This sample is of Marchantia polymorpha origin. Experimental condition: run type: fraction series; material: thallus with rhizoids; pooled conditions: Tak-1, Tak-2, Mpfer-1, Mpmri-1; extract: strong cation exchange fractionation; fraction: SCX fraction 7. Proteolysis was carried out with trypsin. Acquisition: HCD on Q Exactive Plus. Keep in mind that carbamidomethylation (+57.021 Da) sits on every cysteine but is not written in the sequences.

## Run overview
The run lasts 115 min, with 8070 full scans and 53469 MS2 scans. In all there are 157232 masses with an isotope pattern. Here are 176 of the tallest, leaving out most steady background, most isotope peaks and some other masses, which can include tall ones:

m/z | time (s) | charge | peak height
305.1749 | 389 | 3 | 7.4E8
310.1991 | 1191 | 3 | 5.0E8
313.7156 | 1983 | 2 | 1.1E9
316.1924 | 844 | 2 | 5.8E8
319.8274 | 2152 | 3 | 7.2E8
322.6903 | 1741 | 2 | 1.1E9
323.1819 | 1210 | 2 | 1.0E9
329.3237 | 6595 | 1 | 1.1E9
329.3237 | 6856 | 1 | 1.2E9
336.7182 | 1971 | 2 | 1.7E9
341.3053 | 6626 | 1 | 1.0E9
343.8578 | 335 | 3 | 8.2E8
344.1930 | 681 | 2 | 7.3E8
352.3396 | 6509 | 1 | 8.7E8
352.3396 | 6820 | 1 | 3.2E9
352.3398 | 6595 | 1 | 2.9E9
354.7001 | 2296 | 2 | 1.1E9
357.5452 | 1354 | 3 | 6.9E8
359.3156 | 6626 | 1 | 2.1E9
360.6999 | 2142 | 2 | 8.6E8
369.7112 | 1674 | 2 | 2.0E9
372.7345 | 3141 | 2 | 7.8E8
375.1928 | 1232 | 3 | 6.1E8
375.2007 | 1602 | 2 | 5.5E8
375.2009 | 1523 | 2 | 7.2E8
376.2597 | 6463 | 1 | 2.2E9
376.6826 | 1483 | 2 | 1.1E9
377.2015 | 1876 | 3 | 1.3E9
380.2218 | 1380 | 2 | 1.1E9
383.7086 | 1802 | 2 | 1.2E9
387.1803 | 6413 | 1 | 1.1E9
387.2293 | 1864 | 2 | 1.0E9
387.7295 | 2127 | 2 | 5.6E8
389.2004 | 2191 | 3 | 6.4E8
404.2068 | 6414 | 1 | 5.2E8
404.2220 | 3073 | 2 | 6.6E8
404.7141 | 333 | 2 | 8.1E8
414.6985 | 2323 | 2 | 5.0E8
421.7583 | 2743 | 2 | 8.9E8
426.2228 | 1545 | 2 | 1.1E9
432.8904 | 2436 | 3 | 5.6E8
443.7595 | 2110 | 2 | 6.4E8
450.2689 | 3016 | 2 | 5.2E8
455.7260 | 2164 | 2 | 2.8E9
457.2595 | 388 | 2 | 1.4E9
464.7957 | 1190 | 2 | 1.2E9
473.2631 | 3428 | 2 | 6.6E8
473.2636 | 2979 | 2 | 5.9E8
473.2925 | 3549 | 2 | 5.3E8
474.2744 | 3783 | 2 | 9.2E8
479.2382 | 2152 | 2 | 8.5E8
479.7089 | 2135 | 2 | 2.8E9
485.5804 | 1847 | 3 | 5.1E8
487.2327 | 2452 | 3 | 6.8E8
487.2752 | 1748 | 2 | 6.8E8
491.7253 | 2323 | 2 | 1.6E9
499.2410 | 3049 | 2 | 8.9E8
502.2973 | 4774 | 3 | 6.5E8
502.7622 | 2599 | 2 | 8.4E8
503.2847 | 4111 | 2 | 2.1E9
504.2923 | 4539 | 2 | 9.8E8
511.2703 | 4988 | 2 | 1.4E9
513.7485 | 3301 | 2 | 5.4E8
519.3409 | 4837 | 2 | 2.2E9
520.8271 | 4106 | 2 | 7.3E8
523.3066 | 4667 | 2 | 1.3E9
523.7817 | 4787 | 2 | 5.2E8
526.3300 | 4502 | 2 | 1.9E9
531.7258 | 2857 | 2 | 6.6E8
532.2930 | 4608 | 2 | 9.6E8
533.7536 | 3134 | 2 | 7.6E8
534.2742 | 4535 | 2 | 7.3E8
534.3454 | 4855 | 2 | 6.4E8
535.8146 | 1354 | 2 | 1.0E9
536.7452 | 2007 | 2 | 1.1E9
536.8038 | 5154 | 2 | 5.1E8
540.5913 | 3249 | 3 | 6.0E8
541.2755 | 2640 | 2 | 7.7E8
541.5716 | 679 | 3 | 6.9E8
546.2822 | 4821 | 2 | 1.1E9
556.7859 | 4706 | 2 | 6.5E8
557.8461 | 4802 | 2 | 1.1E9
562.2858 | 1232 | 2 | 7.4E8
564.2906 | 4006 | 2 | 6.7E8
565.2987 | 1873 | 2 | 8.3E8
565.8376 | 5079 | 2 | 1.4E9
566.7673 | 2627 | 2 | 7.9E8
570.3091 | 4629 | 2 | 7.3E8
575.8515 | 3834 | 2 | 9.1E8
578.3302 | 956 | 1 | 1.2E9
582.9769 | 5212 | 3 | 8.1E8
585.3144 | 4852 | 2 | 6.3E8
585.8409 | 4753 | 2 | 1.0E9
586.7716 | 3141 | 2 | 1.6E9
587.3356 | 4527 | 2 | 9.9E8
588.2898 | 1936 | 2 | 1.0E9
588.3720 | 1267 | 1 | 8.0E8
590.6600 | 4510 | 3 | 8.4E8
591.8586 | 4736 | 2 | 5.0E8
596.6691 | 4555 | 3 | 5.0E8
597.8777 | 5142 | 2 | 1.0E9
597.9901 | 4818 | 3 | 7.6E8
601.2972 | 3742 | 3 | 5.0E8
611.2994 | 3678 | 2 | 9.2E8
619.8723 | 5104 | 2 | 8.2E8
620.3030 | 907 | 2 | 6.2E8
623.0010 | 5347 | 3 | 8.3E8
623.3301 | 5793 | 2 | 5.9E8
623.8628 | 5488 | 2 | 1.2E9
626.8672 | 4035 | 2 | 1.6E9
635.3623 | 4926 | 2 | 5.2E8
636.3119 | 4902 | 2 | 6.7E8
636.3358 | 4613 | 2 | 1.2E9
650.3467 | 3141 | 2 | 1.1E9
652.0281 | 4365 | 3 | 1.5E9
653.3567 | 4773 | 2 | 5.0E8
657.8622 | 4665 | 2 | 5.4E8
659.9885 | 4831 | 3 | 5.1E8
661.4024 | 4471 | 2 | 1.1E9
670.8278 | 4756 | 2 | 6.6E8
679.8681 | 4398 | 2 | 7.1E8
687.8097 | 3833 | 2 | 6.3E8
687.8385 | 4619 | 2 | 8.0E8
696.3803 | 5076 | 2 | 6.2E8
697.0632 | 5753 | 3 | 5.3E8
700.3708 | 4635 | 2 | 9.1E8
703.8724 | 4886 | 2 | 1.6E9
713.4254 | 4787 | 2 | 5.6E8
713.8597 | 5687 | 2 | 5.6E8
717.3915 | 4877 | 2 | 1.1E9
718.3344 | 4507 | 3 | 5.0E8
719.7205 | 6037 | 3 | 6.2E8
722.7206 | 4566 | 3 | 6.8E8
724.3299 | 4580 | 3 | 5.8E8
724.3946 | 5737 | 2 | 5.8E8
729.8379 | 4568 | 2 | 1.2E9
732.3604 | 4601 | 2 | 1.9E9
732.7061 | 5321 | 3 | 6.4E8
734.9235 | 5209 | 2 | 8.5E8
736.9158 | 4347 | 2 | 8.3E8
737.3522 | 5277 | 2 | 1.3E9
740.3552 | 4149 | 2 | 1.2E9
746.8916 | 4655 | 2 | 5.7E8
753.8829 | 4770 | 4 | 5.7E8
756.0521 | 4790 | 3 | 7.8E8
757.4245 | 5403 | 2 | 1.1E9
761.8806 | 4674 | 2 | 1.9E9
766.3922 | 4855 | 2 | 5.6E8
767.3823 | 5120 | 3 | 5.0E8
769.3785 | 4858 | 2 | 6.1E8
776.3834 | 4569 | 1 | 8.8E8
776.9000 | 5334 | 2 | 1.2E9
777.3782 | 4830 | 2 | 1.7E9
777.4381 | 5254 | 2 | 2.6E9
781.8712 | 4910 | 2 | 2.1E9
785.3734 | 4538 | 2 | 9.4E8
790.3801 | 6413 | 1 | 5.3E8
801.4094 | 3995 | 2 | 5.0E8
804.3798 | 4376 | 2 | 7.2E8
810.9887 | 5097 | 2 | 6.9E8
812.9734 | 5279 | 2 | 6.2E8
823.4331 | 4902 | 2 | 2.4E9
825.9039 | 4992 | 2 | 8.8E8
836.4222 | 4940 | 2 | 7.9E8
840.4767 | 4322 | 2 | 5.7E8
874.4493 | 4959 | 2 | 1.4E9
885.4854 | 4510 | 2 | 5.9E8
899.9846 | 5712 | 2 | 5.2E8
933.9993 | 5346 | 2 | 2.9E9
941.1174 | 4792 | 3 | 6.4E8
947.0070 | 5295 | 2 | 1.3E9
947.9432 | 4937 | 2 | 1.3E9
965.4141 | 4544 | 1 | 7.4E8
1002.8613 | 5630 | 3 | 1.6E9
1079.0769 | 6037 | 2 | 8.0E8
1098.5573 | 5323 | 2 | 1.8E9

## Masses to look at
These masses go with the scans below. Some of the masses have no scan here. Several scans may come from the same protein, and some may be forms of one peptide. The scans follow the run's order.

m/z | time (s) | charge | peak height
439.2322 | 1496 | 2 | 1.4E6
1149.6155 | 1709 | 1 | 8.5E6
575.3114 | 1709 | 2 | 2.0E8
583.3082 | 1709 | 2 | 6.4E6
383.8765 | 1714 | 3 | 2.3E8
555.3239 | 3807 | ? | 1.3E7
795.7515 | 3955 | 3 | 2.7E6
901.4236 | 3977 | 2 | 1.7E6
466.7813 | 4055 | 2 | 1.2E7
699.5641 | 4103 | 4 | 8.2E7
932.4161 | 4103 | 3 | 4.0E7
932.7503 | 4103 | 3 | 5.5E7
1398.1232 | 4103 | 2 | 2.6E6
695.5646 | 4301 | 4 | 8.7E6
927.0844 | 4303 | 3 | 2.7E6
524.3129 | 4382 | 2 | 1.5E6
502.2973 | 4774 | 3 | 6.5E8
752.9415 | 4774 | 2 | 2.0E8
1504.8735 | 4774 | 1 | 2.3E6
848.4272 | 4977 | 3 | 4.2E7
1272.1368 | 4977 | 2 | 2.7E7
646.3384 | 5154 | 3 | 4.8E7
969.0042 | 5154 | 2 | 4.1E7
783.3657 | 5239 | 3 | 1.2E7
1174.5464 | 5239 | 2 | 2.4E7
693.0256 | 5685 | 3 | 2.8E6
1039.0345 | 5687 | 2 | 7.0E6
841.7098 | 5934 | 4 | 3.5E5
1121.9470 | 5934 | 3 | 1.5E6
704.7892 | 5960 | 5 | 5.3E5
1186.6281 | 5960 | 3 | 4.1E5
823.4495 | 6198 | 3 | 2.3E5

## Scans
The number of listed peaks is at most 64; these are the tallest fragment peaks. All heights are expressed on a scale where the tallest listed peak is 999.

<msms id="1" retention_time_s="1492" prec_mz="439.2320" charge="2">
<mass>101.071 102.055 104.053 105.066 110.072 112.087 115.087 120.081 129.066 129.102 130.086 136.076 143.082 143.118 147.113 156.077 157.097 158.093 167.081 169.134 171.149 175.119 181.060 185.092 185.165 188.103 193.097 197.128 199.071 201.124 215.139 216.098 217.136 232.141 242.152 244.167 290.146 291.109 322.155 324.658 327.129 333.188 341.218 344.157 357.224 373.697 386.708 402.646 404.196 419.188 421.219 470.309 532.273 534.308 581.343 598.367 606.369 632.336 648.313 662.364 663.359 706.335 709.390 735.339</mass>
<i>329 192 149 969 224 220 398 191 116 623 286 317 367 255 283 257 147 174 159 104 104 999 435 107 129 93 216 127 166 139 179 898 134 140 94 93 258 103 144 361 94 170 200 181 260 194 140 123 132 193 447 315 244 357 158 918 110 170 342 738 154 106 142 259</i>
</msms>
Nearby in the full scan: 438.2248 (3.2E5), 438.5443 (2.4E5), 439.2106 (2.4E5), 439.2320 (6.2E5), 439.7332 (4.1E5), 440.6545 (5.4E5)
Plausible peptides:
#1 SQQIVM(+15.99)R (99%)
Source protein: Subtilisin-like protease SBT5.3 (AXG93_1409s1070, A0A176WHY1)
Peak labels:
y1 175.119
y2 322.155
y3 421.219
y4 534.308
y5 662.364
b2 216.098
b3 344.157
y1-NH3 158.093
y3-CH4SO 357.224
y3-NH3 404.196
y4-CH4SO 470.309
y5-CH4SO 598.367
b2-NH3 199.071
b3-NH3 327.129
a2 188.103
QIV internal 341.218
imm(Q) 101.071
imm(M) 104.053
imm(R-NH3) 112.087

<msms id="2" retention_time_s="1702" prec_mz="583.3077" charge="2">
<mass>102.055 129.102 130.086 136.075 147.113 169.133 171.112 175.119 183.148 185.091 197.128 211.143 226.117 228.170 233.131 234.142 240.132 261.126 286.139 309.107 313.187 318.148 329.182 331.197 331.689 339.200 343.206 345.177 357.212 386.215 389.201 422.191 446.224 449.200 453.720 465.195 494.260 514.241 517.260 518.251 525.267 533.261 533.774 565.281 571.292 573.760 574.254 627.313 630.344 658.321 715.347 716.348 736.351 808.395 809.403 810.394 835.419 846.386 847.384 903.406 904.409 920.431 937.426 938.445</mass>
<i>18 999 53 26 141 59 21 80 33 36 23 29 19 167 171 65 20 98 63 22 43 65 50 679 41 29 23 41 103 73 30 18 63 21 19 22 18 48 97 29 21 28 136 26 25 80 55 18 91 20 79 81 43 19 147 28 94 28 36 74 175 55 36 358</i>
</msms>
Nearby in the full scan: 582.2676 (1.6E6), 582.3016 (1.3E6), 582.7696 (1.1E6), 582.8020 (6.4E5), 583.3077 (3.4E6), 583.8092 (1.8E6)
Plausible peptides: unassigned

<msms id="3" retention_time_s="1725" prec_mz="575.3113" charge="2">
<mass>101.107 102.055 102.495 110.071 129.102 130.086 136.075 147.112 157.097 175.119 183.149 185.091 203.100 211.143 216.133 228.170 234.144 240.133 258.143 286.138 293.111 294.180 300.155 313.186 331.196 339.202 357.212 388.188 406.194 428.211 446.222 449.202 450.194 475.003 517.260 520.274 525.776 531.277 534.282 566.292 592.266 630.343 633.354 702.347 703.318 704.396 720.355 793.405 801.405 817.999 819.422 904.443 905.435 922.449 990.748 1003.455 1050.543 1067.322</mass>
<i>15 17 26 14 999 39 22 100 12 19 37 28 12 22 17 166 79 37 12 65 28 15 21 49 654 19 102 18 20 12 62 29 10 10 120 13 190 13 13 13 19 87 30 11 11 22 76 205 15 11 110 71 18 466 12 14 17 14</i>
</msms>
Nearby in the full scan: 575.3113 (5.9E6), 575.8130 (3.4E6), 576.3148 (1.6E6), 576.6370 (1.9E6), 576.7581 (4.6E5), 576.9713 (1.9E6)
Plausible peptides:
#1 VKEYLADPSK (99%)
Source protein: 60S acidic ribosomal protein P0 (AXG93_285s1150, A0A176VRF1)
Peak labels:
y1 147.112
y2 234.144
y3 331.196
y4 446.222
y5 517.260
y6 630.343
y7 793.405
y8 922.449
y9 1050.543
y9^2+ 525.776
b2 228.170
b3 357.212
b4 520.274
b5 633.354
b6 704.396
b7 819.422
y1-H2O 129.102
y1-NH3 130.086
y2-H2O 216.133
y3-H2O 313.186
y4-H2O 428.211
y8-H2O 904.443
b2-NH3 211.143
b3-H2O 339.202
b7-H2O 801.405
PS-CO internal 157.097
PS internal 185.091
KE-H2O internal 240.133
KE internal 258.143
EY internal 293.111
LAD internal 300.155
EYL-H2O internal 388.188
EYL internal 406.194
imm(K) 101.107
imm(E) 102.055
imm(Y) 136.075

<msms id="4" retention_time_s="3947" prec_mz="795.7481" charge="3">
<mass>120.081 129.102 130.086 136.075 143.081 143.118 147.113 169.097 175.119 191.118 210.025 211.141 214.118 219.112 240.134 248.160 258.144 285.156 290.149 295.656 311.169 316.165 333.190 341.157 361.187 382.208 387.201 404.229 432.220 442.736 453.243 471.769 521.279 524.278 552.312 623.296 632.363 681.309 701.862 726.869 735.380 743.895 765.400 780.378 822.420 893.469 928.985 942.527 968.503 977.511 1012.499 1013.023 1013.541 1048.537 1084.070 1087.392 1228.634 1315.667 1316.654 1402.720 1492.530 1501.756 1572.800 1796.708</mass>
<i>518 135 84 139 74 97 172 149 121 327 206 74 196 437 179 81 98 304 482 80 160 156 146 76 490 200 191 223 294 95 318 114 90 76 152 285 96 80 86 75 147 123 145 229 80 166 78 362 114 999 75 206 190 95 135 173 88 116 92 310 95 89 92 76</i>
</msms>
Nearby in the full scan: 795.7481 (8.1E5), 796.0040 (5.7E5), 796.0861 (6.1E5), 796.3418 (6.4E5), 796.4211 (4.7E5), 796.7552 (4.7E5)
Plausible peptides:
#1 FAAAAPAAAAAVSSGSAAPAAAKVEEK (99%)
Source protein: 60S acidic ribosomal protein P0 (AXG93_285s1150, A0A176VRF1)
Peak labels:
y1 147.113
y5 632.363
y9 942.527
y9^2+ 471.769
y13 1228.634
y14 1315.667
y15 1402.720
y15^2+ 701.862
y16 1501.756
y17 1572.800
y18^2+ 822.420
y20^2+ 893.469
y21^2+ 928.985
y22^2+ 977.511
y23^2+ 1013.023
y24^2+ 1048.537
y25^2+ 1084.070
b2 219.112
b3 290.149
b4 361.187
b5 432.220
y1-H2O 129.102
y1-NH3 130.086
y2-H2O 258.144
y22-H2O^2+ 968.503
a2 191.118
a4 333.190
a5 404.229
AA internal 143.081
AP internal 169.097
AAA internal 214.118
AAP internal 240.134
AAAA internal 285.156
AAAP internal 311.169
PAAAA internal 382.208
PAAAAA internal 453.243
imm(F) 120.081

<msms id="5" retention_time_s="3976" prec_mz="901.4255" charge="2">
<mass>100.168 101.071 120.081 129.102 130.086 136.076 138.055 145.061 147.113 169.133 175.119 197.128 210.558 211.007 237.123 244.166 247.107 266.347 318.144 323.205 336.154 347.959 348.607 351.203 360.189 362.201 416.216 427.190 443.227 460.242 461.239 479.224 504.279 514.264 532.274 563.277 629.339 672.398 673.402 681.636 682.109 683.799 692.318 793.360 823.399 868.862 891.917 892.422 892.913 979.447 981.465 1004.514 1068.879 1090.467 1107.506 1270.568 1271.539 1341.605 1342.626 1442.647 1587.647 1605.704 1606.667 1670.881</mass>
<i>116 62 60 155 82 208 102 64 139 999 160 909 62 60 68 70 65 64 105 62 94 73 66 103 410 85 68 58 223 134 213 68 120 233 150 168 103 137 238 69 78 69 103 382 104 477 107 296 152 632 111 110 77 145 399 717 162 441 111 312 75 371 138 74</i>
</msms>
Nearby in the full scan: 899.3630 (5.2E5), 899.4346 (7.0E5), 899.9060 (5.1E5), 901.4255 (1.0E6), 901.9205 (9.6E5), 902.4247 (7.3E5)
Plausible peptides:
#1 PVYTAYQWTENSSGAK (99%)
Source protein: Uncharacterized protein (Mp_7g06490, A0AAF6BWS5)
Peak labels:
y1 147.113
y4 362.201
y6 563.277
y7 692.318
y8 793.360
y9 979.447
y10 1107.506
y11 1270.568
y12 1341.605
y13 1442.647
y14 1605.704
b2 197.128
b3 360.189
b4 461.239
b5 532.274
b7 823.399
y1-H2O 129.102
y1-NH3 130.086
y10-NH3 1090.467
b4-H2O 443.227
b5-H2O 514.264
a2 169.133
a5 504.279
prec-H2O^2+ 892.422
prec-NH3^2+ 892.913
SG internal 145.061
YTA-H2O internal 318.144
YTA internal 336.154
imm(Q) 101.071
imm(Y) 136.076

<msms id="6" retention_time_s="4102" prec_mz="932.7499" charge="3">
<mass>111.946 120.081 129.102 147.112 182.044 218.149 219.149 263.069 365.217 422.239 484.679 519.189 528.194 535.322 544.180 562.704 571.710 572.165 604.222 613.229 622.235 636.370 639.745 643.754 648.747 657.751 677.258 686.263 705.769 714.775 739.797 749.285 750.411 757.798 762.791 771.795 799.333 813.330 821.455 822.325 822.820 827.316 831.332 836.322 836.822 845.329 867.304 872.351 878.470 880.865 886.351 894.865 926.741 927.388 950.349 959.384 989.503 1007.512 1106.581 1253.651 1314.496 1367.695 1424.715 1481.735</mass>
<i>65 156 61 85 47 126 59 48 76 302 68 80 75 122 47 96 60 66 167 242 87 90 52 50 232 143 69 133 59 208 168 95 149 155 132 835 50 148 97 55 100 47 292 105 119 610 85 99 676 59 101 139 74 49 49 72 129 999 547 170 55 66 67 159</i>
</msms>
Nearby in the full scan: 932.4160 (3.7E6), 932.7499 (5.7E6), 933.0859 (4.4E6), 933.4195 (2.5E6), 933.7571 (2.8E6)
Plausible peptides:
#1 DM(+15.99)DGHGTHTSSTAGGNFVEGANTLGFAK picked at isotope +1 (98%)
Source protein: Subtilisin-like protease SBT5.3 (AXG93_1409s1070, A0A176WHY1)
Peak labels:
y1 147.112
y2 218.149
y3 365.217
y4 422.239
y5 535.322
y6 636.370
y7 750.411
y8 821.455
y9 878.470
y10 1007.512
y11 1106.581
y12 1253.651
y13 1367.695
y14 1424.715
y15 1481.735
b2 263.069
b8 867.304
b9^2+ 484.679
b10^2+ 528.194
b11^2+ 571.710
b12^2+ 622.235
b13 1314.496
b13^2+ 657.751
b14^2+ 686.263
b15^2+ 714.775
b16^2+ 771.795
b17^2+ 845.329
b18^2+ 894.865
b19^2+ 959.384
y1-H2O 129.102
y10-H2O 989.503
b10-H2O^2+ 519.189
b11-H2O^2+ 562.704
b12-H2O^2+ 613.229
b13-H2O^2+ 648.747
b14-H2O^2+ 677.258
b15-H2O^2+ 705.769
b16-H2O^2+ 762.791
b17-H2O^2+ 836.322
b17-NH3^2+ 836.822
b18-NH3^2+ 886.351
prec-NH3^3+ 926.741
imm(F) 120.081

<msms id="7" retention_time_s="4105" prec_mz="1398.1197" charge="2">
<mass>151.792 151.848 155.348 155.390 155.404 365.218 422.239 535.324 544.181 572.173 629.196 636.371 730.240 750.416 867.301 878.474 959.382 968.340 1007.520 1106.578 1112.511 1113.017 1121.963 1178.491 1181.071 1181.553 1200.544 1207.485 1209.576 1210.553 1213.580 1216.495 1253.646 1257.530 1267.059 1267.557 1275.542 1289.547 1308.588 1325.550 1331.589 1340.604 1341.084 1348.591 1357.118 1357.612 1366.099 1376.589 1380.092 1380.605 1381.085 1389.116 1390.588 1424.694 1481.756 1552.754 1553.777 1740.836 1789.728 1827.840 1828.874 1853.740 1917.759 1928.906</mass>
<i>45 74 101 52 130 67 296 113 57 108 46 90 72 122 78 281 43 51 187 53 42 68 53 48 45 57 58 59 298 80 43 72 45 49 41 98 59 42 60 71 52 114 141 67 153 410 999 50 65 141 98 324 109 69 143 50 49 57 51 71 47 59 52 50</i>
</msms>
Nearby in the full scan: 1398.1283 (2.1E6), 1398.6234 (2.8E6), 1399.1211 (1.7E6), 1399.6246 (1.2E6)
Plausible peptides:
#1 DM(+15.99)DGHGTHTSSTAGGNFVEGANTLGFAK (99%)
Source protein: Subtilisin-like protease SBT5.3 (AXG93_1409s1070, A0A176WHY1)
Peak labels:
y3 365.218
y4 422.239
y5 535.324
y6 636.371
y7 750.416
y9 878.474
y10 1007.520
y11 1106.578
y12 1253.646
y14 1424.694
y15 1481.756
y16 1552.754
y18 1740.836
y20 1928.906
y24^2+ 1181.071
y25^2+ 1209.576
y27^2+ 1340.604
b5 572.173
b6 629.196
b7 730.240
b8 867.301
b9 968.340
b19 1917.759
b19^2+ 959.382
b26^2+ 1289.547
y27-H2O^2+ 1331.589
b23-H2O^2+ 1121.963
b24-H2O^2+ 1178.491
b25-NH3^2+ 1207.485
a5 544.181
prec-H2O^2+ 1389.116

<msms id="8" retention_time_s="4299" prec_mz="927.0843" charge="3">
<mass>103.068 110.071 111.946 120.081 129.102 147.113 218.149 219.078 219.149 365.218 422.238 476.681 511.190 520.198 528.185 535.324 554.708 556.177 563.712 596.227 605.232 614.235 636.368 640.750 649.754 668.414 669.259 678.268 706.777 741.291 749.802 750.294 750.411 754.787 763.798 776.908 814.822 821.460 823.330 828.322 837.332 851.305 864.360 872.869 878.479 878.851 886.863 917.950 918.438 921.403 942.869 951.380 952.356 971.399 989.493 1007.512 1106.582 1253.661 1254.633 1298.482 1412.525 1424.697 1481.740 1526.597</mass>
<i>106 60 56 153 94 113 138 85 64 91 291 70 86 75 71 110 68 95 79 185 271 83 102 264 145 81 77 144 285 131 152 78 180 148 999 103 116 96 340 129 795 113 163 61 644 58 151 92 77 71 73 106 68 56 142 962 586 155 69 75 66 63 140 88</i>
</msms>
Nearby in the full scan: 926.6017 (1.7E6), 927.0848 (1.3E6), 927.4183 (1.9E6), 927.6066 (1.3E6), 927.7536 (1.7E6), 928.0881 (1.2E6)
Compared with scan 7, the neutral mass is about 15.99 Da lighter. The peaks in common include scan 7's y6, y7, y9, y10, y11, y12, y14 and y15. Shifted by that mass, divided by the ion's charge: that scan's b5 to 556.177, b8 to 851.305, b9 to 952.356, b19^2+ to 951.380.
Plausible peptides:
#1 DMDGHGTHTSSTAGGNFVEGANTLGFAK (99%)
Source protein: Subtilisin-like protease SBT5.3 (AXG93_1409s1070, A0A176WHY1)
Peak labels:
y1 147.113
y2 218.149
y3 365.218
y4 422.238
y5 535.324
y6 636.368
y7 750.411
y8 821.460
y9 878.479
y10 1007.512
y11 1106.582
y12 1253.661
y14 1424.697
y15 1481.740
b5 556.177
b8 851.305
b9 952.356
b9^2+ 476.681
b10^2+ 520.198
b11^2+ 563.712
b12^2+ 614.235
b13^2+ 649.754
b14^2+ 678.268
b15 1412.525
b15^2+ 706.777
b16 1526.597
b16^2+ 763.798
b17^2+ 837.332
b18^2+ 886.863
b19^2+ 951.380
y1-H2O 129.102
y10-H2O 989.493
b10-H2O^2+ 511.190
b11-H2O^2+ 554.708
b12-H2O^2+ 605.232
b13-H2O^2+ 640.750
b14-H2O^2+ 669.259
b16-H2O^2+ 754.787
b17-H2O^2+ 828.322
b19-NH3^2+ 942.869
a2 219.078
a5 528.185
prec-NH3^3+ 921.403
imm(H) 110.071
imm(F) 120.081

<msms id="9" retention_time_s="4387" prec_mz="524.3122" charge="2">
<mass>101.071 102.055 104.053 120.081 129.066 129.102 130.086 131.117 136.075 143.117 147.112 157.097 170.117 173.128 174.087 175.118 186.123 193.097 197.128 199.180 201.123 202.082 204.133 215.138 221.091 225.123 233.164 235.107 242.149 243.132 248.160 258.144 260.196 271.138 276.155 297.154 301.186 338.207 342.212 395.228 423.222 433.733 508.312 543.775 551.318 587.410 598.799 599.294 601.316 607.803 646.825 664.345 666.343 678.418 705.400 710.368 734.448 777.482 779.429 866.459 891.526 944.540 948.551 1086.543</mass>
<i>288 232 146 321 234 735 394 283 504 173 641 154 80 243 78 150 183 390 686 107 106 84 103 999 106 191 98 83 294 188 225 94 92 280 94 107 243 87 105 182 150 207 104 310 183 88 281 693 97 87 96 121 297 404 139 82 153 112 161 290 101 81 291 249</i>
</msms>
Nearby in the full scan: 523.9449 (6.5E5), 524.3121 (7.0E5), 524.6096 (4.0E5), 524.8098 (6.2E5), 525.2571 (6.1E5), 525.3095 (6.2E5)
Plausible peptides:
#1 VGNVGLIFTK (99%)
Source protein: 60S acidic ribosomal protein P0 (AXG93_285s1150, A0A176VRF1)
Peak labels:
y1 147.112
y2 248.160
y3 395.228
y4 508.312
y6 678.418
y7 777.482
y8 891.526
y9 948.551
b2 157.097
b3 271.138
y1-NH3 130.086
a2 129.102
imm(F) 120.081

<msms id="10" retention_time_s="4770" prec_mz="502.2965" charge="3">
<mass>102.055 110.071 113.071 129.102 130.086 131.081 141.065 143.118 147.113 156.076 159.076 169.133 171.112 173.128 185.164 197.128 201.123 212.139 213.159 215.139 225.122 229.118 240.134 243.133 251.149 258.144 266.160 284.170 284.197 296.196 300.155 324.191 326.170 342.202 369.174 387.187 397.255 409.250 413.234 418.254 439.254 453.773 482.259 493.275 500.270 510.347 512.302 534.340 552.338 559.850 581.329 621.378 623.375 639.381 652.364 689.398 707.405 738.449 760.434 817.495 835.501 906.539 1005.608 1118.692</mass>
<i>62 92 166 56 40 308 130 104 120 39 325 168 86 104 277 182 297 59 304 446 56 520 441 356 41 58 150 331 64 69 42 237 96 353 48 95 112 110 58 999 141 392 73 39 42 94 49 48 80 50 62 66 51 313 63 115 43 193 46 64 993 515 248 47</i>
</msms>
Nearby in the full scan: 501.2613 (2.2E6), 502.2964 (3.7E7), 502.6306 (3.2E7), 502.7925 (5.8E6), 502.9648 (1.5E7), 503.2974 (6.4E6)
Plausible peptides:
#1 GTVEIVAPVELIHK (99%)
Source protein: 60S acidic ribosomal protein P0 (AXG93_285s1150, A0A176VRF1)
Peak labels:
y1 147.113
y2 284.170
y3 397.255
y5 639.381
y6 738.449
y7 835.501
y7^2+ 418.254
y8 906.539
y8^2+ 453.773
y9 1005.608
y10 1118.692
y10^2+ 559.850
b2 159.076
b3 258.144
b4 387.187
b5 500.270
y1-H2O 129.102
y1-NH3 130.086
y2-H2O 266.160
y7-H2O 817.495
y7-H2O^2+ 409.250
b2-H2O 141.065
b3-H2O 240.134
b4-H2O 369.174
b5-H2O 482.259
b6-H2O 581.329
b7-H2O 652.364
a2 131.081
VA-CO internal 143.118
PV-CO internal 169.133
VA internal 171.112
TV-CO internal 173.128
IV-CO internal 185.164
PV internal 197.128
TV internal 201.123
IV internal 213.159
EI-CO internal 215.139
EI-H2O internal 225.122
VE internal 229.118
EI internal 243.133
IH internal 251.149
IVA internal 284.197
VEI-H2O internal 324.191
PVE internal 326.170
VEI internal 342.202
PVEL internal 439.254
ELIH internal 493.275
PVELI internal 552.338
PVELIH internal 689.398
imm(E) 102.055
imm(H) 110.071

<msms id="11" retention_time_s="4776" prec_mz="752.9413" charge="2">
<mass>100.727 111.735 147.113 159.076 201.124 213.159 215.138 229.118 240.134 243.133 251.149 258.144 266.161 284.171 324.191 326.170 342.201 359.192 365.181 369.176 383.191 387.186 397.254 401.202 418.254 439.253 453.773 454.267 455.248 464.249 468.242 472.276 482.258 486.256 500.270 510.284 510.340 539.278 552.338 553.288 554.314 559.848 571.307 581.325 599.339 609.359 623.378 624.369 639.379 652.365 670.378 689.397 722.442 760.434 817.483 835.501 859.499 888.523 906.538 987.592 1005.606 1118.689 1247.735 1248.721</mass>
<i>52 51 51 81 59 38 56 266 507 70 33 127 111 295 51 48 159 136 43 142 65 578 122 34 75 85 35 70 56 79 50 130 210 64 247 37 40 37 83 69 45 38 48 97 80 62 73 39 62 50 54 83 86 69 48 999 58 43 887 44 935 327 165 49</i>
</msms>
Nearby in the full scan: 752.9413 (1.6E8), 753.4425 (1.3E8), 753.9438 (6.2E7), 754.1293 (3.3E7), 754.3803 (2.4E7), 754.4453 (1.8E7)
Same neutral mass as scan 10, at another charge and at about the same time. The peaks in common include that scan's y5, y7, y7^2+, y8, y8^2+, y9, y10 and y10^2+.
Plausible peptides:
#1 GTVEIVAPVELIHK (99%)
Source protein: 60S acidic ribosomal protein P0 (AXG93_285s1150, A0A176VRF1)
Peak labels:
y1 147.113
y2 284.171
y3 397.254
y4 510.340
y5 639.379
y7 835.501
y7^2+ 418.254
y8 906.538
y8^2+ 453.773
y9 1005.606
y10 1118.689
y10^2+ 559.848
y11 1247.735
y11^2+ 624.369
b2 159.076
b3 258.144
b4 387.186
b5 500.270
b6 599.339
b7 670.378
y2-H2O 266.161
y7-H2O 817.483
y8-H2O 888.523
y9-H2O 987.592
b3-H2O 240.134
b4-H2O 369.176
b5-H2O 482.258
b6-H2O 581.325
b7-H2O 652.365
a4 359.192
a5 472.276
TV internal 201.124
IV internal 213.159
EI-CO internal 215.138
VE internal 229.118
EI internal 243.133
IH internal 251.149
VEI-H2O internal 324.191
PVE internal 326.170
VEI internal 342.201
PVEL internal 439.253
PVELI internal 552.338
PVELIH internal 689.397

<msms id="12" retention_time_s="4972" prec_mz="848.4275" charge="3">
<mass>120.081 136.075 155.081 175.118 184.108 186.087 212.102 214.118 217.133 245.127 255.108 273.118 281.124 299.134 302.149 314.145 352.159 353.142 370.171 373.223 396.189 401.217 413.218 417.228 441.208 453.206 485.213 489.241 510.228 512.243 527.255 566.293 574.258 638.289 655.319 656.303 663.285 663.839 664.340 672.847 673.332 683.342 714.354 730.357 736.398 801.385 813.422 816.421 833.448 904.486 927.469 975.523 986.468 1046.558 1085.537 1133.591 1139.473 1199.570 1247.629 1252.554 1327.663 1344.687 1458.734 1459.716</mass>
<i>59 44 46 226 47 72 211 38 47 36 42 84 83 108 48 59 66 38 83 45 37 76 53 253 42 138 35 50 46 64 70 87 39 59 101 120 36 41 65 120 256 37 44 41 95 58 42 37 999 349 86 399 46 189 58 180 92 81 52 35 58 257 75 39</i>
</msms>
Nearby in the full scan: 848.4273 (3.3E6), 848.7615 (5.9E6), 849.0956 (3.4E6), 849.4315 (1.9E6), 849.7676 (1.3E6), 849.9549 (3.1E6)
Plausible peptides:
#1 ASNPFGVGAGQVNPNSAAAPGLIYDR (99%)
Source protein: Subtilisin-like protease SBT5.3 (AXG93_1409s1070, A0A176WHY1)
Peak labels:
y1 175.118
y3 453.206
y4 566.293
y6 736.398
y7 833.448
y7^2+ 417.228
y8 904.486
y9 975.523
y10 1046.558
y11 1133.591
y12 1247.629
y13 1344.687
y13^2+ 672.847
y14 1458.734
b3 273.118
b4 370.171
b6 574.258
b7 673.332
b8 730.357
b9 801.385
b11 986.468
b12 1085.537
b13 1199.570
y7-NH3 816.421
y13-NH3 1327.663
y13-H2O^2+ 663.839
y13-NH3^2+ 664.340
y19-NH3^2+ 927.469
b3-H2O 255.108
b4-H2O 352.159
b4-NH3 353.142
b7-H2O 655.319
b7-NH3 656.303
a3 245.127
PG internal 155.081
NP-CO internal 184.108
GQ internal 186.087
NP internal 212.102
VN internal 214.118
SNP-H2O internal 281.124
SNP internal 299.134
PFG internal 302.149
GAGQ internal 314.145
PFGV internal 401.217
PNSAA internal 441.208
PNSAAA internal 512.243
imm(F) 120.081
imm(Y) 136.075

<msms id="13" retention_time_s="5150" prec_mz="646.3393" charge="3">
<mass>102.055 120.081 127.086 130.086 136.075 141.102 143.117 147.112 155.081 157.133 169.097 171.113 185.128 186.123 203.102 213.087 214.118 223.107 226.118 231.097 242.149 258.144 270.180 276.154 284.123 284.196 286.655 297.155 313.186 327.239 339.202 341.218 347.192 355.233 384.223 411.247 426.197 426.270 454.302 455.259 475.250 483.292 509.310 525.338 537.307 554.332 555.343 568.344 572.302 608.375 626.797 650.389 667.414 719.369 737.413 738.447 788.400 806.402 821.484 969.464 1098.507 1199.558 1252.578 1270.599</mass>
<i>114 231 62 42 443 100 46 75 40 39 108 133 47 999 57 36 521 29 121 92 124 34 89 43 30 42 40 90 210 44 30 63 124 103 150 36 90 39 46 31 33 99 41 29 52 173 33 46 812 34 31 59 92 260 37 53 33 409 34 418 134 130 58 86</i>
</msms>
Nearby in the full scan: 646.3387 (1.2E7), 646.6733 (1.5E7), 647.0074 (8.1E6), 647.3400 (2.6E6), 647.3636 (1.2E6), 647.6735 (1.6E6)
Plausible peptides:
#1 NVVAVALATEYSFPQAEK (99%)
Source protein: 60S acidic ribosomal protein P0 (AXG93_285s1150, A0A176VRF1)
Peak labels:
y1 147.112
y2 276.154
y3 347.192
y4 475.250
y5 572.302
y5^2+ 286.655
y6 719.369
y7 806.402
y8 969.464
y9 1098.507
y10 1199.558
y11 1270.599
b2 214.118
b3 313.186
b4 384.223
b5 483.292
b6 554.332
b7 667.414
b8 738.447
y1-NH3 130.086
y2-H2O 258.144
y11-H2O 1252.578
y11-H2O^2+ 626.797
b6-NH3 537.307
b7-NH3 650.389
b9-H2O 821.484
a2 186.123
VA-CO internal 143.117
AL-CO internal 157.133
VA internal 171.113
AL internal 185.128
TE-CO internal 203.102
TE-H2O internal 213.087
PQ internal 226.118
TE internal 231.097
AVA internal 242.149
VVA internal 270.180
VAL internal 284.196
PQA internal 297.155
VAVA internal 341.218
AVAL internal 355.233
PQAE internal 426.197
imm(E) 102.055
imm(F) 120.081
imm(Y) 136.075

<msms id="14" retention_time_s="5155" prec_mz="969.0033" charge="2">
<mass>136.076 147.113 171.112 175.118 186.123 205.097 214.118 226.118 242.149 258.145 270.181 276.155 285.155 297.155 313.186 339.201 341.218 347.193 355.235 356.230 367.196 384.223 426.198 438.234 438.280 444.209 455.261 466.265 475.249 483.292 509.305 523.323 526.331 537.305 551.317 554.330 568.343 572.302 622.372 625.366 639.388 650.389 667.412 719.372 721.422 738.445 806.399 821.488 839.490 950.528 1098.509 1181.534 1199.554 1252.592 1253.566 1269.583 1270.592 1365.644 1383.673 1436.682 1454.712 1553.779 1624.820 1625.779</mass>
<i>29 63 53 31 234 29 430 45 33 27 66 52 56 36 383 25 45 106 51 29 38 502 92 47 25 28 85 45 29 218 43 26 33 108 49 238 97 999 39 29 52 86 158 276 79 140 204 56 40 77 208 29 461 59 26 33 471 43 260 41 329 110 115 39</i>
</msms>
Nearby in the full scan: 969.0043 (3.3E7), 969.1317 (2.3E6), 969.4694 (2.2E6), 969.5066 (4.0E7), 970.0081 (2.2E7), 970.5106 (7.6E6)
The same neutral mass as scan 13, at another charge and at about the same time. The peaks in common include scan 13's y3, y4, y5, y6, y7, y9, y10 and y11.
Plausible peptides:
#1 NVVAVALATEYSFPQAEK (99%)
Source protein: 60S acidic ribosomal protein P0 (AXG93_285s1150, A0A176VRF1)
Peak labels:
y1 147.113
y2 276.155
y3 347.193
y4 475.249
y5 572.302
y6 719.372
y7 806.399
y9 1098.509
y10 1199.554
y11 1270.592
y12 1383.673
y13 1454.712
y14 1553.779
y15 1624.820
b2 214.118
b3 313.186
b4 384.223
b5 483.292
b6 554.330
b7 667.412
b8 738.445
b9 839.490
y2-H2O 258.145
y10-H2O 1181.534
y11-H2O 1252.592
y11-NH3 1253.566
b4-NH3 367.196
b5-NH3 466.265
b6-NH3 537.305
b7-NH3 650.389
b8-NH3 721.422
b9-H2O 821.488
b10-H2O 950.528
a2 186.123
a4 356.230
a6 526.331
VA internal 171.112
PQ internal 226.118
AVA internal 242.149
VVA internal 270.181
PQA internal 297.155
VAVA internal 341.218
AVAL internal 355.235
PQAE internal 426.198
imm(Y) 136.076

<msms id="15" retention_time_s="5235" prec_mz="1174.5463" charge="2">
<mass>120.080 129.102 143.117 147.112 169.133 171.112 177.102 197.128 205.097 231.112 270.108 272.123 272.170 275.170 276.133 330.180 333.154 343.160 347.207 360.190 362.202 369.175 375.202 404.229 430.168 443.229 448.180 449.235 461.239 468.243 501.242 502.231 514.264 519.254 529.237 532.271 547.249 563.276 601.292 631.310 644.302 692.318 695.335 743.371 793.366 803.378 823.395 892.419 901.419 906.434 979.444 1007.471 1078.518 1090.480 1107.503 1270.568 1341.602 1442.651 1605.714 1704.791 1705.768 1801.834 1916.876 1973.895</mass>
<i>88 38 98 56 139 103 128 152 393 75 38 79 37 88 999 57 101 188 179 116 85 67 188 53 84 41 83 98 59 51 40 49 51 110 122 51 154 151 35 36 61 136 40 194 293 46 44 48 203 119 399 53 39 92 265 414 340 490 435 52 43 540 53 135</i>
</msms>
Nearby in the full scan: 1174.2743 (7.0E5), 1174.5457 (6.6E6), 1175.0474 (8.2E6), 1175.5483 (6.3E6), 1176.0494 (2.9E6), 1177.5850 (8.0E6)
Compared with scan 5, this peptide measures about 546.24 Da heavier. Shared peaks include scan 5's y7, y8, y9, y10, y11, y12, y13 and y14. Shifted by that mass: that scan's b2 to 743.371 (b8 here), b3 to 906.434 (b9 here), b5 to 1078.518 (b11 here).
Plausible peptides:
#1 GFAVGDPVYTAYQWTENSSGAK (99%)
Source protein: Uncharacterized protein (Mp_7g06490, A0AAF6BWS5)
Peak labels:
y1 147.112
y3 275.170
y4 362.202
y5 449.235
y6 563.276
y7 692.318
y8 793.366
y9 979.444
y10 1107.503
y11 1270.568
y12 1341.602
y13 1442.651
y14 1605.714
y15 1704.791
y16 1801.834
y16^2+ 901.419
y17 1916.876
y18 1973.895
b2 205.097
b3 276.133
b4 375.202
b6 547.249
b7 644.302
b8 743.371
b9 906.434
b11 1078.518
y1-H2O 129.102
y10-NH3 1090.480
y16-H2O^2+ 892.419
b6-H2O 529.237
a2 177.102
a4 347.207
a6 519.254
AV-CO internal 143.117
PV-CO internal 169.133
AV internal 171.112
PV internal 197.128
GDP internal 270.108
VGD internal 272.123
AVGD internal 343.160
PVY internal 360.190
VGDP internal 369.175
PVYT internal 461.239
PVYTA internal 532.271
PVYTAY internal 695.335
imm(F) 120.080

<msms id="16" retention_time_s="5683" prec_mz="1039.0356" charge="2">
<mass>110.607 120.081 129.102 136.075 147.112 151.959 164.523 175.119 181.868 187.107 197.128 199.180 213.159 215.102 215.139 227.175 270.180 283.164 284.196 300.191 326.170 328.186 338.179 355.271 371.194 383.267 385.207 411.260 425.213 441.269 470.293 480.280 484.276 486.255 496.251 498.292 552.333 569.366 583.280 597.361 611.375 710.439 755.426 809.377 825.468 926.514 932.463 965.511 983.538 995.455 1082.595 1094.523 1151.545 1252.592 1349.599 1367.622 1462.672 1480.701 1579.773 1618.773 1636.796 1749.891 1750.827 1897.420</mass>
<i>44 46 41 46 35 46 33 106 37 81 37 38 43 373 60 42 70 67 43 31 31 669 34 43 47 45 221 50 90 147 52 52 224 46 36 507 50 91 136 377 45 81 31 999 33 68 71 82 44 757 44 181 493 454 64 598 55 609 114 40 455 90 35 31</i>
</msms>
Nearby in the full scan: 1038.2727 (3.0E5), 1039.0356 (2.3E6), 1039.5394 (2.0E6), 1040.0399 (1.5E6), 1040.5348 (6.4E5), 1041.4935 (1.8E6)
Plausible peptides:
#1 DVIIGVLDTGVWPESASYR (99%)
Source protein: Subtilisin-like protease SBT5.3 (AXG93_1409s1070, A0A176WHY1)
Peak labels:
y1 175.119
y2 338.179
y3 425.213
y4 496.251
y5 583.280
y7 809.377
y8 995.455
y9 1094.523
y10 1151.545
y11 1252.592
y12 1367.622
y13 1480.701
y14 1579.773
y15 1636.796
y16 1749.891
b2 215.102
b3 328.186
b4 441.269
b5 498.292
b6 597.361
b7 710.439
b8 825.468
b9 926.514
b10 983.538
y12-H2O 1349.599
y15-H2O 1618.773
b5-H2O 480.280
a2 187.107
a3 300.191
a5 470.293
a6 569.366
II-CO internal 199.180
VI internal 213.159
II internal 227.175
IGV internal 270.180
IIG internal 284.196
VIIG internal 383.267
GVLD internal 385.207
imm(Y) 136.075

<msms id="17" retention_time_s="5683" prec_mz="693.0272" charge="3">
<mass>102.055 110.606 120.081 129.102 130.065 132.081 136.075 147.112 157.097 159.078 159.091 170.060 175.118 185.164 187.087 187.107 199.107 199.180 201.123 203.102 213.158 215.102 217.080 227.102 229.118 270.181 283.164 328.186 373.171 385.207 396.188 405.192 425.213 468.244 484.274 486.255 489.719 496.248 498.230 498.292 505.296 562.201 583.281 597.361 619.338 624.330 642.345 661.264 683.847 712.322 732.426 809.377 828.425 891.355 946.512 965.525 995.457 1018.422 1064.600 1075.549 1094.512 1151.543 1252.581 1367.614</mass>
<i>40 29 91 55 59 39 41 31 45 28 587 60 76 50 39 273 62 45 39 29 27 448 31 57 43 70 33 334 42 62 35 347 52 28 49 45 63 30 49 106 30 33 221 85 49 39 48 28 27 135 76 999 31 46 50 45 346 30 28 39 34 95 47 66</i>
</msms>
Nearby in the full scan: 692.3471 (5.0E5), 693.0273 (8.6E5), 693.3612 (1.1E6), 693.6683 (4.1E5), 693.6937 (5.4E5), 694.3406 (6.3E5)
Same neutral mass as scan 16, in a different charge state and at about the same time. Shared peaks include scan 16's y4, y5, y7, y8, y9, y10, y11 and y12.
Plausible peptides:
#1 DVIIGVLDTGVWPESASYR (99%)
Source protein: Subtilisin-like protease SBT5.3 (AXG93_1409s1070, A0A176WHY1)
Peak labels:
y1 175.118
y3 425.213
y4 496.248
y5 583.281
y6 712.322
y7 809.377
y7^2+ 405.192
y8 995.457
y8^2+ 498.230
y9 1094.512
y10 1151.543
y11 1252.581
y12 1367.614
b2 215.102
b3 328.186
b5 498.292
b6 597.361
y7-H2O^2+ 396.188
y8-NH3^2+ 489.719
b10-H2O 965.525
b11-H2O 1064.600
a2 187.107
GV-CO internal 129.102
GV internal 157.097
TG internal 159.078
VI-CO internal 185.164
PE-CO internal 199.107
LD-CO internal 201.123
VI internal 213.158
DT internal 217.080
PE internal 227.102
LD internal 229.118
IGV internal 270.181
DTGV internal 373.171
GVLD internal 385.207
imm(E) 102.055
imm(Y) 136.075
imm(W) 159.091
Probable co-eluting peptide: TEPM(+15.99)MGEVLEDVLNSGTIK (3+, m/z 693.67): y1 147.112, y5 505.296, y6 619.338, y7 732.426, b8 891.355, y9 946.512

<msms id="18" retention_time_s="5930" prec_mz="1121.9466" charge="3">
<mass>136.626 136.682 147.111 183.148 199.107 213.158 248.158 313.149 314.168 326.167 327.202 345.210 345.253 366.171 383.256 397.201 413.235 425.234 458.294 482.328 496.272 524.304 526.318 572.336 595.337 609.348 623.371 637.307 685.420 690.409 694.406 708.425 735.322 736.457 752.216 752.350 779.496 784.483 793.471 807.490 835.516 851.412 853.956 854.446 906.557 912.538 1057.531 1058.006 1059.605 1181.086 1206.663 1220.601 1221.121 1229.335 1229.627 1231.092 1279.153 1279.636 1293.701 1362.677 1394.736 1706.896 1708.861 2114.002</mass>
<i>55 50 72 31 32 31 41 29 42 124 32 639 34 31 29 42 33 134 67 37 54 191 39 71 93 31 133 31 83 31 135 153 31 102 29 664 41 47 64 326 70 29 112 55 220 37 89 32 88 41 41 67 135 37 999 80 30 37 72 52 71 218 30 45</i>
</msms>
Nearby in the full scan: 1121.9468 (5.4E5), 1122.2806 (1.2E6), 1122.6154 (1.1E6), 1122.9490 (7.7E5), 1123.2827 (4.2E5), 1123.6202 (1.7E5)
Plausible peptides:
#1 LVAPIDVVVPPGNTGLDPSQTSFFQVLNIPTK (98%)
Source protein: 60S acidic ribosomal protein P0 (AXG93_285s1150, A0A176VRF1)
Peak labels:
y1 147.111
y2 248.158
y3 345.210
y4 458.294
y5 572.336
y6 685.420
y7 784.483
y8 912.538
y9 1059.605
y10 1206.663
y11 1293.701
y12 1394.736
y15 1706.896
y15^2+ 853.956
y22^2+ 1181.086
y23^2+ 1229.627
y24^2+ 1279.153
b2 213.158
b6 609.348
b7 708.425
b8 807.490
b9 906.557
y3-H2O 327.202
y10-NH3^2+ 595.337
y23-H2O^2+ 1220.601
y23-NH3^2+ 1221.121
b7-H2O 690.409
a8 779.496
PT internal 199.107
PSQ internal 313.149
DVV internal 314.168
PID internal 326.167
PPGN internal 366.171
APID internal 397.201
DVVV internal 413.235
PIDV internal 425.234
PIDVV internal 524.304
PIDVVV internal 623.371

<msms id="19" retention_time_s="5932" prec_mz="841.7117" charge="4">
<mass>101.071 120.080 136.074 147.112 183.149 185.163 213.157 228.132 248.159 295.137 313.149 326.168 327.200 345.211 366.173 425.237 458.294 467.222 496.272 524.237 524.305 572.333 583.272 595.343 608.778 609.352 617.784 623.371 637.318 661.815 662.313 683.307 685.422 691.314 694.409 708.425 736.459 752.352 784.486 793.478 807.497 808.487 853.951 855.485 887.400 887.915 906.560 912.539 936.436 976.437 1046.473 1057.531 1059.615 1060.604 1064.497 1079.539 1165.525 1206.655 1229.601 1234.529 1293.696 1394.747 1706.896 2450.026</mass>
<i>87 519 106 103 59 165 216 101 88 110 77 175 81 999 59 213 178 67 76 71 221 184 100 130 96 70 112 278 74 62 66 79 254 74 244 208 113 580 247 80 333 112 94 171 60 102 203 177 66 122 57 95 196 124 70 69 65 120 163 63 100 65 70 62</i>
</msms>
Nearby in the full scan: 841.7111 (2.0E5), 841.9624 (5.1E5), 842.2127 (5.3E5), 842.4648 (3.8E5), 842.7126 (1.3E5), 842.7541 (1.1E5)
The same neutral mass as scan 18, in a different charge state and at about the same time. The peaks in common include scan 18's y6, y7, y8, y9, y11, y12, y15 and y15^2+.
Plausible peptides:
#1 LVAPIDVVVPPGNTGLDPSQTSFFQVLNIPTK (99%)
Source protein: 60S acidic ribosomal protein P0 (AXG93_285s1150, A0A176VRF1)
Peak labels:
y1 147.112
y2 248.159
y3 345.211
y4 458.294
y5 572.333
y6 685.422
y7 784.486
y8 912.539
y9 1059.615
y11 1293.696
y12 1394.747
y15 1706.896
y15^2+ 853.951
b2 213.157
b6 609.352
b7 708.425
b8 807.497
b9 906.560
y3-H2O 327.200
a2 185.163
QV internal 228.132
PSQ-H2O internal 295.137
PSQ internal 313.149
PID internal 326.168
PPGN internal 366.173
PIDV internal 425.237
PPGNT internal 467.222
PIDVV internal 524.305
PIDVVV internal 623.371
imm(Q) 101.071
imm(F) 120.080

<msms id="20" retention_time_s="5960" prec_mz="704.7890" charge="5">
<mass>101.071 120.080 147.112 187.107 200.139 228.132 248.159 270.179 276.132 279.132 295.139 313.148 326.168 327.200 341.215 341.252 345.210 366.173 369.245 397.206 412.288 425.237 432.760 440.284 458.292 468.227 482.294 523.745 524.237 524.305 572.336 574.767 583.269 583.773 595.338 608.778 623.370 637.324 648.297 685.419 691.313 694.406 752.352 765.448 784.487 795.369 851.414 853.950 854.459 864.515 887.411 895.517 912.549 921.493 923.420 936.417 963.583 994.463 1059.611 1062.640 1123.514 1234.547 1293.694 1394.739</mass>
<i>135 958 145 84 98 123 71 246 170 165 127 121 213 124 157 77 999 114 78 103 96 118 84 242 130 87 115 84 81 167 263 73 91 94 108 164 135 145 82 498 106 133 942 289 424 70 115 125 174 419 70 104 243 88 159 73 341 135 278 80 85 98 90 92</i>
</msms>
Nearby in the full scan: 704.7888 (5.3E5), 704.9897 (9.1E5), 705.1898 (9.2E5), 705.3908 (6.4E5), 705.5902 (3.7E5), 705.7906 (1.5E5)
Compared with scan 18, the neutral mass is about 156.09 Da heavier. The peaks in common include scan 18's y4, y5, y6, y7, y8, y9, y11 and y15^2+. Shifted by that mass: scan 18's b2 to 369.245 (b4 here), b6 to 765.448 (b8 here), b7 to 864.515 (b9 here), b8 to 963.583 (b10 here), b9 to 1062.640 (b11 here).
Plausible peptides:
#1 VGLVAPIDVVVPPGNTGLDPSQTSFFQVLNIPTK (99%)
Source protein: 60S acidic ribosomal protein P0 (AXG93_285s1150, A0A176VRF1)
Peak labels:
y1 147.112
y2 248.159
y3 345.210
y4 458.292
y5 572.336
y6 685.419
y7 784.487
y8 912.549
y9 1059.611
y11 1293.694
y15^2+ 853.950
b3 270.179
b4 369.245
b5 440.284
b8 765.448
b9 864.515
b10 963.583
b11 1062.640
y3-H2O 327.200
y8-NH3 895.517
y10-NH3^2+ 595.338
a4 341.252
a5 412.288
QV-CO internal 200.139
QV internal 228.132
FQ internal 276.132
PSQ-H2O internal 295.139
PSQ internal 313.148
PID internal 326.168
QVL internal 341.215
PPGN internal 366.173
APID internal 397.206
PIDV internal 425.237
PIDVV internal 524.305
PIDVVV internal 623.370
PSQTSF internal 648.297
imm(Q) 101.071
imm(F) 120.080
y15^2+ isotope 854.459

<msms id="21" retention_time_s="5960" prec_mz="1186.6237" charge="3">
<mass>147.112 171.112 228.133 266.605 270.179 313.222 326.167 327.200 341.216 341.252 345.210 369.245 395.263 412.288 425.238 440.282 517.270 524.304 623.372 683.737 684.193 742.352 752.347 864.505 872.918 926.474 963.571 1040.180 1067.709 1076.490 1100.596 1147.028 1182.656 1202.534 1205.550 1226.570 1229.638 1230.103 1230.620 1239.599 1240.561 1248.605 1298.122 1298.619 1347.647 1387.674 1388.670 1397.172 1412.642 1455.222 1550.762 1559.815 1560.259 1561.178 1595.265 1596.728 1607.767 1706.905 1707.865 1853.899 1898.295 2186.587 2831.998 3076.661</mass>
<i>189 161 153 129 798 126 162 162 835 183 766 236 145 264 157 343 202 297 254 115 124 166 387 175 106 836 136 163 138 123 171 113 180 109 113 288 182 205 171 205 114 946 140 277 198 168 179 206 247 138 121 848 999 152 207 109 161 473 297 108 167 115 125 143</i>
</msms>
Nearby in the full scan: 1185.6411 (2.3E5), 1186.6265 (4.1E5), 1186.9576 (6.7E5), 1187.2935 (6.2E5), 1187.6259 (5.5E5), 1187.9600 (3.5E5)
Plausible peptides:
#1 VGLVAPIDVVVPPGNTGLDPSQTSFFQVLNIPTK + a calcium ion in place of two protons (+37.947 Da) (site open) (40%)
Source protein: 60S acidic ribosomal protein P0 (AXG93_285s1150, A0A176VRF1), if the peptide is right
Peak labels:
y1 147.112
y3 345.210
y15 1706.905
y23^2+ 1248.605
y24^2+ 1298.122
y25^2+ 1347.647
y26^2+ 1397.172
y29^2+ 1559.815
y30^2+ 1595.265
b3 270.179
b4 369.245
b5 440.282
b9 864.505
b10 963.571
y3-H2O 327.200
y23-H2O^2+ 1239.599
y26-NH3^2+ 1388.670
y29-H2O^2+ 1550.762
a4 341.252
a5 412.288
PID internal 326.167
QVL internal 341.216
VVVP internal 395.263
PIDV internal 425.238
PIDVV internal 524.304
PIDVVV internal 623.372
y24^2+ isotope 1298.619

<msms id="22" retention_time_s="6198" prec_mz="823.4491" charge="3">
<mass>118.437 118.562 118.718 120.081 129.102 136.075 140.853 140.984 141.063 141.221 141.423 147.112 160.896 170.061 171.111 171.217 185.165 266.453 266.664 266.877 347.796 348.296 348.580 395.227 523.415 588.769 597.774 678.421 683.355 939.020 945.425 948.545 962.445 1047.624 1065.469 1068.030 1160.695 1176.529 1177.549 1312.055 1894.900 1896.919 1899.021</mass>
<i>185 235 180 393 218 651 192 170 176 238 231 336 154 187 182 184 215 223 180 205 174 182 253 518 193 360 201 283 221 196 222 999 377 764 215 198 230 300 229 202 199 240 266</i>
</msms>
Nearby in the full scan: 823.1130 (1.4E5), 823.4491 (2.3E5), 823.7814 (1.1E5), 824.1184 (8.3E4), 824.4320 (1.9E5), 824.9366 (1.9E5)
Plausible peptides:
#1 TGNDAYLNLMTLLVGNVGLIFTK picked at isotope +1 (90%)
Source protein: 60S acidic ribosomal protein P0 (AXG93_285s1150, A0A176VRF1)
Peak labels:
y1 147.112
y3 395.227
y9 948.545
y11 1160.695
b9 962.445
y1-H2O 129.102
b2-H2O 141.063
b9-NH3 945.425
b11-H2O 1176.529
GL internal 171.111
imm(F) 120.081
imm(Y) 136.075

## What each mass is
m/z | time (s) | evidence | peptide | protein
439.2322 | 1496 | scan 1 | SQQIVM(+15.99)R | Subtilisin-like protease SBT5.3 (A0A176WHY1)
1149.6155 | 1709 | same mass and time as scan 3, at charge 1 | VKEYLADPSK | 60S acidic ribosomal protein P0 (A0A176VRF1)
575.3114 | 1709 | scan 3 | VKEYLADPSK | 60S acidic ribosomal protein P0 (A0A176VRF1)
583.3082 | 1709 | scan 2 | unknown | -
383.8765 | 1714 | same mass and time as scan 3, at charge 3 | VKEYLADPSK | 60S acidic ribosomal protein P0 (A0A176VRF1)
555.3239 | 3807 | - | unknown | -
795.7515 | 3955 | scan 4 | FAAAAPAAAAAVSSGSAAPAAAKVEEK | 60S acidic ribosomal protein P0 (A0A176VRF1)
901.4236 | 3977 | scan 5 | PVYTAYQWTENSSGAK | Uncharacterized protein (A0AAF6BWS5)
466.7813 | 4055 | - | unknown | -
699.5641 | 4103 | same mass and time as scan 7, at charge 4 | DM(+15.99)DGHGTHTSSTAGGNFVEGANTLGFAK | Subtilisin-like protease SBT5.3 (A0A176WHY1)
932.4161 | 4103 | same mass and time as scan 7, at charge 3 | DM(+15.99)DGHGTHTSSTAGGNFVEGANTLGFAK | Subtilisin-like protease SBT5.3 (A0A176WHY1)
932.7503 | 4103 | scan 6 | DM(+15.99)DGHGTHTSSTAGGNFVEGANTLGFAK picked at isotope +1 | Subtilisin-like protease SBT5.3 (A0A176WHY1)
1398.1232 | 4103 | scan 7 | DM(+15.99)DGHGTHTSSTAGGNFVEGANTLGFAK | Subtilisin-like protease SBT5.3 (A0A176WHY1)
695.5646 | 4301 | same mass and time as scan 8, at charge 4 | DMDGHGTHTSSTAGGNFVEGANTLGFAK | Subtilisin-like protease SBT5.3 (A0A176WHY1)
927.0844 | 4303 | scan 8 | DMDGHGTHTSSTAGGNFVEGANTLGFAK | Subtilisin-like protease SBT5.3 (A0A176WHY1)
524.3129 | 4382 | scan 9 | VGNVGLIFTK | 60S acidic ribosomal protein P0 (A0A176VRF1)
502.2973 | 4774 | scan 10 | GTVEIVAPVELIHK | 60S acidic ribosomal protein P0 (A0A176VRF1)
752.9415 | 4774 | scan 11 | GTVEIVAPVELIHK | 60S acidic ribosomal protein P0 (A0A176VRF1)
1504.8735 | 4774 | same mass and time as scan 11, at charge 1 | GTVEIVAPVELIHK | 60S acidic ribosomal protein P0 (A0A176VRF1)
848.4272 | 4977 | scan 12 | ASNPFGVGAGQVNPNSAAAPGLIYDR | Subtilisin-like protease SBT5.3 (A0A176WHY1)
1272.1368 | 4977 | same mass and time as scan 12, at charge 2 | ASNPFGVGAGQVNPNSAAAPGLIYDR | Subtilisin-like protease SBT5.3 (A0A176WHY1)
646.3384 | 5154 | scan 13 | NVVAVALATEYSFPQAEK | 60S acidic ribosomal protein P0 (A0A176VRF1)
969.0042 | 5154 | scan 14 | NVVAVALATEYSFPQAEK | 60S acidic ribosomal protein P0 (A0A176VRF1)
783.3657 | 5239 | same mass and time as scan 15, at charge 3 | GFAVGDPVYTAYQWTENSSGAK | Uncharacterized protein (A0AAF6BWS5)
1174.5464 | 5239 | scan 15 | GFAVGDPVYTAYQWTENSSGAK | Uncharacterized protein (A0AAF6BWS5)
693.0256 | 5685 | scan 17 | DVIIGVLDTGVWPESASYR | Subtilisin-like protease SBT5.3 (A0A176WHY1)
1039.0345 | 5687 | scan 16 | DVIIGVLDTGVWPESASYR | Subtilisin-like protease SBT5.3 (A0A176WHY1)
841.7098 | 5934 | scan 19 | LVAPIDVVVPPGNTGLDPSQTSFFQVLNIPTK | 60S acidic ribosomal protein P0 (A0A176VRF1)
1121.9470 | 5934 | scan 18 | LVAPIDVVVPPGNTGLDPSQTSFFQVLNIPTK | 60S acidic ribosomal protein P0 (A0A176VRF1)
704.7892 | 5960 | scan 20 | VGLVAPIDVVVPPGNTGLDPSQTSFFQVLNIPTK | 60S acidic ribosomal protein P0 (A0A176VRF1)
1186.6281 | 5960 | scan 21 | VGLVAPIDVVVPPGNTGLDPSQTSFFQVLNIPTK plus a calcium ion in place of two protons (+37.947 Da), site not determined (only a guess) | 60S acidic ribosomal protein P0 (A0A176VRF1), if the peptide is right
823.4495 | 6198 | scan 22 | TGNDAYLNLMTLLVGNVGLIFTK picked at isotope +1 | 60S acidic ribosomal protein P0 (A0A176VRF1)

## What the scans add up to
- Scans 1, 6, 7, 8, 12, 16 and 17: 4 peptides of Subtilisin-like protease SBT5.3 (AXG93_1409s1070, A0A176WHY1). These scans cover residues 132-150, 210-237, 604-629 and 680-686 of its 768 residues.
- Scans 3, 4, 9, 10, 11, 13, 14, 18, 19, 20 and 22: 8 peptides of 60S acidic ribosomal protein P0 (AXG93_285s1150, A0A176VRF1). These scans cover residues 73-95, 116-149, 153-166 and 250-304 of its 322 residues. Scan 21 may belong here too.
- Scans 5 and 15: 2 peptides of Uncharacterized protein (Mp_7g06490, A0AAF6BWS5). These scans cover residues 26-47 of its 235 residues.